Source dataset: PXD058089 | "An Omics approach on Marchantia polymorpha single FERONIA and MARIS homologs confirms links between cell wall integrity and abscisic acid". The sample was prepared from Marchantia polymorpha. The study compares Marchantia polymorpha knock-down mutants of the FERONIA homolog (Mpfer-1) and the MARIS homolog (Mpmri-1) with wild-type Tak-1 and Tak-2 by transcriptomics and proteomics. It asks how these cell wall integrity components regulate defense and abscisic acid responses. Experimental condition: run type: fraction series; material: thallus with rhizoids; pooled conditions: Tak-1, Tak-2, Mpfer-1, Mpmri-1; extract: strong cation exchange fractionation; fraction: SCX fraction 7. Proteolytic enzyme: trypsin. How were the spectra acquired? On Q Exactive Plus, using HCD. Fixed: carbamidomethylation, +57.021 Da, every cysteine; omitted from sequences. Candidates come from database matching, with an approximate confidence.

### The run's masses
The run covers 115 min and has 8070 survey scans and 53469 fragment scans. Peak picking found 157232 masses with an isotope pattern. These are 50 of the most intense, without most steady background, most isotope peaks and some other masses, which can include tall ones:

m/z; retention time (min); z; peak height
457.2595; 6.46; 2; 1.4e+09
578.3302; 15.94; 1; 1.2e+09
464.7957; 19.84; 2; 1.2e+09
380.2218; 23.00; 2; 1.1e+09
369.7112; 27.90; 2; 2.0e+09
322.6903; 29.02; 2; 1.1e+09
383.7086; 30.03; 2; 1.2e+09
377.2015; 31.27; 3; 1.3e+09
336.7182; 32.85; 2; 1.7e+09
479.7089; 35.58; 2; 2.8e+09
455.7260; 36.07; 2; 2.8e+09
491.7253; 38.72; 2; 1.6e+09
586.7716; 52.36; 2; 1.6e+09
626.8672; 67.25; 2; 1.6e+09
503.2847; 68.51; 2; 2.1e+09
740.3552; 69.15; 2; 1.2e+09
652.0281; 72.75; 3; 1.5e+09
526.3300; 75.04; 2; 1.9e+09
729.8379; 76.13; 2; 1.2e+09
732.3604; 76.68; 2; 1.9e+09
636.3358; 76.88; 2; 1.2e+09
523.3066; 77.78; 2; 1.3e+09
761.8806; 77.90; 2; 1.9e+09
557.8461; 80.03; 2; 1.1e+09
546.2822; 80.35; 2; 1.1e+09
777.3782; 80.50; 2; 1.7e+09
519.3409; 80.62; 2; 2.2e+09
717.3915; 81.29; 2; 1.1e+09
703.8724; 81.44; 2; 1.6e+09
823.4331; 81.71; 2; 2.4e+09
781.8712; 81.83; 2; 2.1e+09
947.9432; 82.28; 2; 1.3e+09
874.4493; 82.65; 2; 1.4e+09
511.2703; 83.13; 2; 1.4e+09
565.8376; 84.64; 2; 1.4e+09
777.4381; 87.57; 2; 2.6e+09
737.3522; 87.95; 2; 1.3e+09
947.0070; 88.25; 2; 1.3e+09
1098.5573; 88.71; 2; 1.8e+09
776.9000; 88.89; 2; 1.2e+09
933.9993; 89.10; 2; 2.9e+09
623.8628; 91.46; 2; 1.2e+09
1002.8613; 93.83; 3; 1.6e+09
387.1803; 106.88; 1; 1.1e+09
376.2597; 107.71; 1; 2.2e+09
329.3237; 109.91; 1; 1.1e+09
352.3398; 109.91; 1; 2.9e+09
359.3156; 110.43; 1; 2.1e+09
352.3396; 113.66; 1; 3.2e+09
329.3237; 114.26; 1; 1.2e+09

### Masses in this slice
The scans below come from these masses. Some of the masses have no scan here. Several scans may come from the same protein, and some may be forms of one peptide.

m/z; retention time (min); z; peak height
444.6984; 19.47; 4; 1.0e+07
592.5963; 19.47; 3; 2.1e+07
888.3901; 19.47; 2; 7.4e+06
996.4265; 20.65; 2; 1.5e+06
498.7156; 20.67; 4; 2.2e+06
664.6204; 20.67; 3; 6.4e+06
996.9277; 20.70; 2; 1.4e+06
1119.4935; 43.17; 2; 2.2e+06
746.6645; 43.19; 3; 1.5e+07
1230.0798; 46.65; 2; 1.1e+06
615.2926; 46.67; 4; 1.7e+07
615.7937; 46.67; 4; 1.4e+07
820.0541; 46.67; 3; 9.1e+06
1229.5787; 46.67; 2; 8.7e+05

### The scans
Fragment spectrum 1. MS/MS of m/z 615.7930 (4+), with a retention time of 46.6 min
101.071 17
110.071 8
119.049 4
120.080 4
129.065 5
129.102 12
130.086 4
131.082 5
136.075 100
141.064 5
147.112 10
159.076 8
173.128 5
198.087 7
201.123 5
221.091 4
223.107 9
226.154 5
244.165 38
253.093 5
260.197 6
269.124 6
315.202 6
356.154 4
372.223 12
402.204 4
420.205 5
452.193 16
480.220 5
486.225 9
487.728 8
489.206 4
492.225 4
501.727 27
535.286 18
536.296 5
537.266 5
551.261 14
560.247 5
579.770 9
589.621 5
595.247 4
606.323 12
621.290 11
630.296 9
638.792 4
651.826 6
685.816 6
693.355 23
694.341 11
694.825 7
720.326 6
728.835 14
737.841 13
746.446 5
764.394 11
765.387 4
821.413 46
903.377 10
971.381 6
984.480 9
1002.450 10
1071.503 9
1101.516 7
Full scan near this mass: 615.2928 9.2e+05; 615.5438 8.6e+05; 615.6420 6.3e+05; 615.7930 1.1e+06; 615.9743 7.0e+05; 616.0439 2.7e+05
Possible peptides:
- KRTDGDDDVVGTQSYGASAYGAPK picked at isotope +2 (99%)
Fragment ions: y1 at 147.11; y2 at 244.17; y3 at 315.20; y4 at 372.22; y5 at 535.29; y6 at 606.32; y7 at 693.36; y8 at 764.39; y9 at 821.41; y10 at 984.48; y11 at 1071.50; b8 at 903.38; b8 2+ at 452.19; b9 at 1002.45; b9 2+ at 501.73; b10 at 1101.52; b10 2+ at 551.26; b11 2+ at 579.77; b12 2+ at 630.30; b14 2+ at 737.84; b14 3+ at 492.23; y1-H2O at 129.10; y1-NH3 at 130.09; y2-H2O at 226.15; y9-H2O 2+ at 402.20; b12-H2O 2+ at 621.29; b13-NH3 2+ at 685.82; b14-H2O 2+ at 728.84; int. GA at 129.07; int. GT-CO at 131.08; int. GT-H2O at 141.06; int. GT at 159.08; int. YG at 221.09; imm. Q at 101.07; imm. Y at 136.08

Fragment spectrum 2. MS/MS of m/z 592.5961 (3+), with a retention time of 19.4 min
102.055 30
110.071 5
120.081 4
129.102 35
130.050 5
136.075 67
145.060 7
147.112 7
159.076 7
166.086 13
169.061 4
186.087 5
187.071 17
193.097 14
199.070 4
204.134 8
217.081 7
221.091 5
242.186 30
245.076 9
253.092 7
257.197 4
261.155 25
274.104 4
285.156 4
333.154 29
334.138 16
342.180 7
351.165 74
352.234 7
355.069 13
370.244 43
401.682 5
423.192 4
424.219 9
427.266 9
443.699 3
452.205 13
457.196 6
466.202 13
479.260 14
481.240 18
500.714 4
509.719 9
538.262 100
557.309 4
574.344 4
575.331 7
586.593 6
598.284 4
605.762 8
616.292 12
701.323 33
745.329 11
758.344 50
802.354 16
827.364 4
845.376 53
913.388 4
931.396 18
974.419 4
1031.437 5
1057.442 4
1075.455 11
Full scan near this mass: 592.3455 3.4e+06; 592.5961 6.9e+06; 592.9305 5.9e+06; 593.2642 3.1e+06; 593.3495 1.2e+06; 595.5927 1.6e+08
Possible peptides:
- KKDEDEGESGYGGYGGK (99%)
Fragment ions: y1 at 147.11; y2 at 204.13; y3 at 261.16; y4 at 424.22; y5 at 481.24; y6 at 538.26; y7 at 701.32; y7 2+ at 351.17; y8 at 758.34; y9 at 845.38; y9 2+ at 423.19; y10 at 974.42; y11 at 1031.44; b2 at 257.20; b2 2+ at 129.10; b5 at 616.29; b6 at 745.33; b7 at 802.35; b7 2+ at 401.68; b8 at 931.40; b8 2+ at 466.20; b9 2+ at 509.72; b10 at 1075.46; y9-H2O at 827.36; b5-H2O at 598.28; b8-H2O at 913.39; b8-H2O 2+ at 457.20; b9-H2O 2+ at 500.71; b10-H2O at 1057.44; precursor-H2O 3+ at 586.59; int. SG at 145.06; int. EG-CO at 159.08; int. EG-H2O at 169.06; int. EG at 187.07; int. GY-CO at 193.10; int. ES-H2O at 199.07; int. ES at 217.08; int. GY at 221.09; int. DE at 245.08; int. GES at 274.10; imm. E at 102.06; imm. Y at 136.08

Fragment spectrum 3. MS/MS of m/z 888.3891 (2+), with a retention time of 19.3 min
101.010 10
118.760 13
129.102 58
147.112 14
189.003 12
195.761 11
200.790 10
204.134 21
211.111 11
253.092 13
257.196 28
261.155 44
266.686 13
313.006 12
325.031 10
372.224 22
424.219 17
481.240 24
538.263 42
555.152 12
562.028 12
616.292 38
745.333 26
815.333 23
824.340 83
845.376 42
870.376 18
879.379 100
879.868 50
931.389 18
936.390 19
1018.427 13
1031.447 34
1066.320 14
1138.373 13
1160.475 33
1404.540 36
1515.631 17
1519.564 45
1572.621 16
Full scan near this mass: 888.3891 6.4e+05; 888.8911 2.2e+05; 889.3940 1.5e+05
Same neutral mass as scan 2, in a different charge state and at about the same time. Recurring here: that scan's y1, y2, y3, y4, y5, y6, y9 and y11.
Possible peptides:
- KKDEDEGESGYGGYGGK (99%)
Fragment ions: y1 at 147.11; y2 at 204.13; y3 at 261.16; y4 at 424.22; y5 at 481.24; y6 at 538.26; y9 at 845.38; y11 at 1031.45; y12 at 1160.48; y14 at 1404.54; y15 at 1519.56; y16 2+ at 824.34; b2 at 257.20; b3 at 372.22; b5 at 616.29; b6 at 745.33; b8 at 931.39; b9 at 1018.43; b14 at 1515.63; b15 at 1572.62; b16 2+ at 815.33; y1-H2O at 129.10; precursor-H2O 2+ at 879.38; precursor-NH3 2+ at 879.87

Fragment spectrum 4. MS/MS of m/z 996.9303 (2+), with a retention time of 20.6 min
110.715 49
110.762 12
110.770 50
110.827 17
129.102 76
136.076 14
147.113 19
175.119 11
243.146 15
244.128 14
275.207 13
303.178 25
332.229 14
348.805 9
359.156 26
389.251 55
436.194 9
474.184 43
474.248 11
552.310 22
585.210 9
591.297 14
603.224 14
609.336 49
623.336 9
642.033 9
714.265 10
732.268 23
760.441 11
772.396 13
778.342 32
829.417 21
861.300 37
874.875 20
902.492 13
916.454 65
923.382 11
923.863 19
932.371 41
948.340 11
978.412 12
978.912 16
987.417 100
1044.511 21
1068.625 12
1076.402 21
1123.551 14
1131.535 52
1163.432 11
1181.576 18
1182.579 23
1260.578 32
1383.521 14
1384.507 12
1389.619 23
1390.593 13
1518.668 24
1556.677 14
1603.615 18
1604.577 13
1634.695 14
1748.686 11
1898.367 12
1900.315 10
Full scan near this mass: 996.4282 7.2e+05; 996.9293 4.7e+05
Possible peptides:
- KDDDEEESQSGYGYGGKK picked at isotope +1 (99%)
Fragment ions: y1 at 147.11; y2 at 275.21; y3 at 332.23; y4 at 389.25; y5 at 552.31; y6 at 609.34; y7 at 772.40; y8 at 829.42; y9 at 916.45; y10 at 1044.51; y11 at 1131.54; y12 at 1260.58; y13 at 1389.62; y14 at 1518.67; y16 2+ at 874.88; y17 2+ at 932.37; b2 at 244.13; b3 at 359.16; b4 at 474.18; b5 at 603.22; b6 at 732.27; b7 at 861.30; b8 at 948.34; b9 at 1076.40; b10 at 1163.43; b12 at 1383.52; b14 at 1603.62; b17 2+ at 923.38; y1-H2O at 129.10; y17-NH3 2+ at 923.86; b5-H2O at 585.21; b6-H2O at 714.27; precursor-H2O 2+ at 987.42; int. GGK at 243.15; imm. Y at 136.08

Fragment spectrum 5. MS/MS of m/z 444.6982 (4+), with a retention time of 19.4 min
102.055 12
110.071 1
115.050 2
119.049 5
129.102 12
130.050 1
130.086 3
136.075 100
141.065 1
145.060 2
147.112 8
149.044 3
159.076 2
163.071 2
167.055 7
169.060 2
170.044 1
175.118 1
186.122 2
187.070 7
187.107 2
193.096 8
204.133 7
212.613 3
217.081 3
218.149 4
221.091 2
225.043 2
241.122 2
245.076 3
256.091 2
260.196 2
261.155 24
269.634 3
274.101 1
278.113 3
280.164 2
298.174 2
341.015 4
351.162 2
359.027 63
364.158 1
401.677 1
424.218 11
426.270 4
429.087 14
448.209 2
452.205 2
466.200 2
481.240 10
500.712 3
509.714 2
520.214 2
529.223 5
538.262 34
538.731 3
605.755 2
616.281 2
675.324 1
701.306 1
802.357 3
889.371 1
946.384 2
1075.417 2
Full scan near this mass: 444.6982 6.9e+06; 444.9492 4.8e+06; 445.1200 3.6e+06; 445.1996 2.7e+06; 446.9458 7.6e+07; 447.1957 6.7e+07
Same neutral mass as scan 3, in a different charge state and at about the same time. The peaks in common include scan 3's y1, y2, y3, y4, y5 and y6.
Possible peptides:
- KKDEDEGESGYGGYGGK (99%)
Fragment ions: y1 at 147.11; y2 at 204.13; y3 at 261.16; y4 at 424.22; y4 2+ at 212.61; y5 at 481.24; y5 2+ at 241.12; y6 at 538.26; y6 2+ at 269.63; y7 2+ at 351.16; b2 2+ at 129.10; b7 at 802.36; b7 2+ at 401.68; b8 2+ at 466.20; b9 2+ at 509.71; y1-NH3 at 130.09; y2-H2O at 186.12; y2-NH3 at 187.11; b9-H2O 2+ at 500.71; b10-H2O 2+ at 529.22; int. GG at 115.05; int. SG at 145.06; int. EG-CO at 159.08; int. EG-H2O at 169.06; int. EG at 187.07; int. GY-CO at 193.10; int. ES at 217.08; int. GY at 221.09; int. DE at 245.08; int. GES-H2O at 256.09; int. GES at 274.10; int. GYG at 278.11; imm. E at 102.06; imm. Y at 136.08

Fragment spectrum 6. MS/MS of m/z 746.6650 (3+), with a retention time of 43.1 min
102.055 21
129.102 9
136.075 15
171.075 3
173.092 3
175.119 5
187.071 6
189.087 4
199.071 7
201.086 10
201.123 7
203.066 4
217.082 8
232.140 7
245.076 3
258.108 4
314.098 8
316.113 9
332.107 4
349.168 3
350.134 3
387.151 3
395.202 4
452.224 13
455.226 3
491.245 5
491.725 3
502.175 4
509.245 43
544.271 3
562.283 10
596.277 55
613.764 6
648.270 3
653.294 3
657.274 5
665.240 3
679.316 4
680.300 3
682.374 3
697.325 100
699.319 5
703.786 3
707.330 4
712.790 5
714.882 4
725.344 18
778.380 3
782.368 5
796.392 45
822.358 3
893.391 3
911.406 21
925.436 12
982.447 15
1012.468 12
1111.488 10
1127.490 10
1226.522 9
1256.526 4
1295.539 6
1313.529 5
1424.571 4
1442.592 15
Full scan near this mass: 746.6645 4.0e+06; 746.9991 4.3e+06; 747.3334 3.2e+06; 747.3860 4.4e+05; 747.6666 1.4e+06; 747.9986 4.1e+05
Possible peptides:
- KSSSTAYGEAEDSEVTSGGYGR (99%)
Fragment ions: y1 at 175.12; y2 at 232.14; y3 at 395.20; y4 at 452.22; y5 at 509.25; y6 at 596.28; y7 at 697.33; y7 2+ at 349.17; y8 at 796.39; y9 at 925.44; y10 at 1012.47; y11 at 1127.49; y12 at 1256.53; b5 at 491.25; b6 at 562.28; b7 at 725.34; b8 at 782.37; b9 at 911.41; b10 at 982.45; b10 2+ at 491.73; b11 at 1111.49; b12 at 1226.52; b12 2+ at 613.76; b13 2+ at 657.27; b14 at 1442.59; y7-H2O at 679.32; y7-NH3 at 680.30; y8-H2O at 778.38; b6-H2O at 544.27; b7-H2O at 707.33; b9-H2O at 893.39; b13-H2O at 1295.54; b13-H2O 2+ at 648.27; b14-H2O at 1424.57; b14-H2O 2+ at 712.79; int. ST-H2O at 171.08; int. TA at 173.09; int. GE at 187.07; int. ST at 189.09; int. SE-H2O at 199.07; int. EA at 201.09; int. VT at 201.12; int. DS at 203.07; int. SE at 217.08; int. ED at 245.08; int. GEA at 258.11; int. EDS-H2O at 314.10; int. AED at 316.11; int. EDS at 332.11; int. YGE at 350.13; int. GEAE at 387.15; imm. E at 102.06; imm. Y at 136.08

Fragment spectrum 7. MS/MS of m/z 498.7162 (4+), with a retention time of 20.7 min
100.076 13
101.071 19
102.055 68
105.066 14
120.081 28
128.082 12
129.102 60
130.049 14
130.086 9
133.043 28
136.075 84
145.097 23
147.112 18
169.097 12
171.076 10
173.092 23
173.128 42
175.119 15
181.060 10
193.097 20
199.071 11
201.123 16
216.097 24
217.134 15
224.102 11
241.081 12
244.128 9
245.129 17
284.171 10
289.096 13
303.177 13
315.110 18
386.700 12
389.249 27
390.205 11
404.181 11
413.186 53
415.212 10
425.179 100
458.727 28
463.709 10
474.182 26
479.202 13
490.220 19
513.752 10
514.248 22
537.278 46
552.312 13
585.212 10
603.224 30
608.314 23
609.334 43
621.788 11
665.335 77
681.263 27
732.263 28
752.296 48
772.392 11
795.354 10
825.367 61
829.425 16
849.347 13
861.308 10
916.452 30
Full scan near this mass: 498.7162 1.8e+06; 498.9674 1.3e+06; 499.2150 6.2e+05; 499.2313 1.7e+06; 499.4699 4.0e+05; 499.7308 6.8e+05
Possible peptides:
- KDDDEEESQSGYGYGGKK (99%)
Fragment ions: y1 at 147.11; y4 at 389.25; y5 at 552.31; y6 at 609.33; y7 at 772.39; y7 2+ at 386.70; y8 at 829.43; y8 2+ at 415.21; y9 at 916.45; y9 2+ at 458.73; b2 at 244.13; b4 at 474.18; b5 at 603.22; b6 at 732.26; b7 at 861.31; y1-H2O at 129.10; y1-NH3 at 130.09; y10-H2O 2+ at 513.75; y10-NH3 2+ at 514.25; y12-H2O 2+ at 621.79; b3-H2O 2+ at 171.08; b5-H2O at 585.21; imm. Q at 101.07; imm. E at 102.06; imm. Y at 136.08
Likely interfering peptide: ATCGAFTNR (2+, m/z 499.23): b2 at 173.09; y1 at 175.12; y4 at 537.28; y5 at 608.31; y6 at 665.34; y7 at 825.37

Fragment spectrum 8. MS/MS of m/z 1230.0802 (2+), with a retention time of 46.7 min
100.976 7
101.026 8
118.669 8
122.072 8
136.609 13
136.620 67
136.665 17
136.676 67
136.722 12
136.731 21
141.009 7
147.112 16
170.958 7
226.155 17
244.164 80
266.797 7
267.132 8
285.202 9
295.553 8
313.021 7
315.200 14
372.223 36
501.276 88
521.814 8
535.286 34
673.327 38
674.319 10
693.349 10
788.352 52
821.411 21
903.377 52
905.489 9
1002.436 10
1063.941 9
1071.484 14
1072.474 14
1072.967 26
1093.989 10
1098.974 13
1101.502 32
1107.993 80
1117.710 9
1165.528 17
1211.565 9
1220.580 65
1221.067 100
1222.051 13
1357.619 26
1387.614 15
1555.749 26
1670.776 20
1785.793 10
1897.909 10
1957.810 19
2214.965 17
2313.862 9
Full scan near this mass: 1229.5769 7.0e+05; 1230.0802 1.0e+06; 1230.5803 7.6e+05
Possible peptides:
- KRTDGDDDVVGTQSYGASAYGAPK picked at isotope +1 (99%)
Fragment ions: y1 at 147.11; y2 at 244.16; y3 at 315.20; y4 at 372.22; y5 at 535.29; y7 at 693.35; y9 at 821.41; y14 at 1357.62; y16 at 1555.75; y17 at 1670.78; y18 at 1785.79; y23 2+ at 1165.53; b2 at 285.20; b4 at 501.28; b6 at 673.33; b7 at 788.35; b8 at 903.38; b9 at 1002.44; b10 at 1101.50; b13 at 1387.61; b21 2+ at 1072.47; b22 at 2214.97; b22 2+ at 1107.99; y2-H2O at 226.16; b22-H2O 2+ at 1098.97; precursor-H2O 2+ at 1220.58; precursor-NH3 2+ at 1221.07; b21 2+ M+1 at 1072.97

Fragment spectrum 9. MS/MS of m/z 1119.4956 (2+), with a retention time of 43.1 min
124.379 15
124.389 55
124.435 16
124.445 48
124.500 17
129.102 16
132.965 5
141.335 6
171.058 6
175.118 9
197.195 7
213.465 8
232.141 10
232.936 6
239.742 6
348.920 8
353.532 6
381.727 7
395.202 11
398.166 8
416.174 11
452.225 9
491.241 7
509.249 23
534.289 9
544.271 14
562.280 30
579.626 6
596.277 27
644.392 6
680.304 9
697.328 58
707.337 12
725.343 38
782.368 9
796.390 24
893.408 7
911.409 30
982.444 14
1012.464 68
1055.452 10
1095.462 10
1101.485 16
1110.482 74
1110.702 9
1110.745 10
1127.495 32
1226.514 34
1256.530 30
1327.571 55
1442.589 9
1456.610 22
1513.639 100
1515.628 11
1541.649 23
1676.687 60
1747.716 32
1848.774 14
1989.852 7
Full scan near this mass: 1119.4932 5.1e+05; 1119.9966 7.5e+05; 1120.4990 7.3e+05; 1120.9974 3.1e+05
The same neutral mass as scan 6, at another charge and at about the same time. The peaks in common include that scan's y4, y5, y6, y7, y8, y10, y11 and y12.
Possible peptides:
- KSSSTAYGEAEDSEVTSGGYGR (99%)
Fragment ions: y1 at 175.12; y2 at 232.14; y3 at 395.20; y4 at 452.23; y5 at 509.25; y6 at 596.28; y7 at 697.33; y8 at 796.39; y10 at 1012.46; y11 at 1127.50; y12 at 1256.53; y13 at 1327.57; y14 at 1456.61; y15 at 1513.64; y16 at 1676.69; y17 at 1747.72; y18 at 1848.77; y21 2+ at 1055.45; b5 at 491.24; b6 at 562.28; b7 at 725.34; b8 at 782.37; b9 at 911.41; b10 at 982.44; b12 at 1226.51; b14 at 1442.59; b15 at 1541.65; y7-NH3 at 680.30; b6-H2O at 544.27; b7-H2O at 707.34; b9-H2O at 893.41; a6 at 534.29; precursor-H2O 2+ at 1110.48

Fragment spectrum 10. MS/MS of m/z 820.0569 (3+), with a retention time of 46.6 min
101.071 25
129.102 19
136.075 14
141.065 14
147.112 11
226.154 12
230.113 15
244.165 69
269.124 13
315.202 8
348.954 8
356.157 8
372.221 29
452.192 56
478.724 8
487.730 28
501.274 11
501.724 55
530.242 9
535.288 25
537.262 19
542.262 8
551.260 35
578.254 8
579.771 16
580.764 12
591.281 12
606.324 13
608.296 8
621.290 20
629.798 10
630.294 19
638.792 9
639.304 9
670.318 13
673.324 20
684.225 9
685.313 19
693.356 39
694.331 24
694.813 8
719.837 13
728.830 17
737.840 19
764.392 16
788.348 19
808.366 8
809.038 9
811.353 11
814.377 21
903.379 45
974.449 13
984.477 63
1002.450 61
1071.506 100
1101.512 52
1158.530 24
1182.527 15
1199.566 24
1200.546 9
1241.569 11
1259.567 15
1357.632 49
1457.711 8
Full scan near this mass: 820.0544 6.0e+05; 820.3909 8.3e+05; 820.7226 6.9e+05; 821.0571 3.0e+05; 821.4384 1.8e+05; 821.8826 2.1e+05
Possible peptides:
- KRTDGDDDVVGTQSYGASAYGAPK (99%)
Fragment ions: y1 at 147.11; y2 at 244.17; y3 at 315.20; y4 at 372.22; y5 at 535.29; y6 at 606.32; y7 at 693.36; y8 at 764.39; y10 at 984.48; y11 at 1071.51; y12 at 1199.57; y14 at 1357.63; b4 at 501.27; b6 at 673.32; b7 at 788.35; b8 at 903.38; b8 2+ at 452.19; b9 at 1002.45; b9 2+ at 501.72; b10 at 1101.51; b10 2+ at 551.26; b11 at 1158.53; b11 2+ at 579.77; b12 2+ at 630.29; b14 2+ at 737.84; y1-H2O at 129.10; y2-H2O at 226.15; y12-NH3 at 1182.53; y12-H2O 2+ at 591.28; y14-H2O 2+ at 670.32; b12-H2O at 1241.57; b12-H2O 2+ at 621.29; b13-H2O 2+ at 685.31; b14-H2O 2+ at 728.83; a9 at 974.45; precursor-NH3 3+ at 814.38; int. TQ at 230.11; imm. Q at 101.07; imm. Y at 136.08

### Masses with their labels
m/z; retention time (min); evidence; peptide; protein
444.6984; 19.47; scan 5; KKDEDEGESGYGGYGGK; Uncharacterized protein (A0A176VPV7)
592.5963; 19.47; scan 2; KKDEDEGESGYGGYGGK; Uncharacterized protein (A0A176VPV7)
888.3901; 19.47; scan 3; KKDEDEGESGYGGYGGK; Uncharacterized protein (A0A176VPV7)
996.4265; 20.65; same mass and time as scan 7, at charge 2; KDDDEEESQSGYGYGGKK; Uncharacterized protein (A0A176VPV7)
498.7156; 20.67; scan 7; KDDDEEESQSGYGYGGKK; Uncharacterized protein (A0A176VPV7)
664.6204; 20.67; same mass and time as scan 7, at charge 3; KDDDEEESQSGYGYGGKK; Uncharacterized protein (A0A176VPV7)
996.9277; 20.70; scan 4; KDDDEEESQSGYGYGGKK picked at isotope +1; Uncharacterized protein (A0A176VPV7)
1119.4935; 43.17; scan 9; KSSSTAYGEAEDSEVTSGGYGR; Uncharacterized protein (A0A176VPV7)
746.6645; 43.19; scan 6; KSSSTAYGEAEDSEVTSGGYGR; Uncharacterized protein (A0A176VPV7)
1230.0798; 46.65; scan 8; KRTDGDDDVVGTQSYGASAYGAPK picked at isotope +1; Uncharacterized protein (A0A176VPV7)
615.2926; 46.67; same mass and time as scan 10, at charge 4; KRTDGDDDVVGTQSYGASAYGAPK; Uncharacterized protein (A0A176VPV7)
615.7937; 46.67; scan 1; KRTDGDDDVVGTQSYGASAYGAPK picked at isotope +2; Uncharacterized protein (A0A176VPV7)
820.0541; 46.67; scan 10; KRTDGDDDVVGTQSYGASAYGAPK; Uncharacterized protein (A0A176VPV7)
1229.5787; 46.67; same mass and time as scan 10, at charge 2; KRTDGDDDVVGTQSYGASAYGAPK; Uncharacterized protein (A0A176VPV7)

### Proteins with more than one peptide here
- Scans 1, 2, 3, 4, 5, 6, 7, 8, 9 and 10: 4 peptides of Uncharacterized protein (AXG93_1998s1250, A0A176VPV7). These scans cover residues 185-226 and 253-291 of its 563 residues.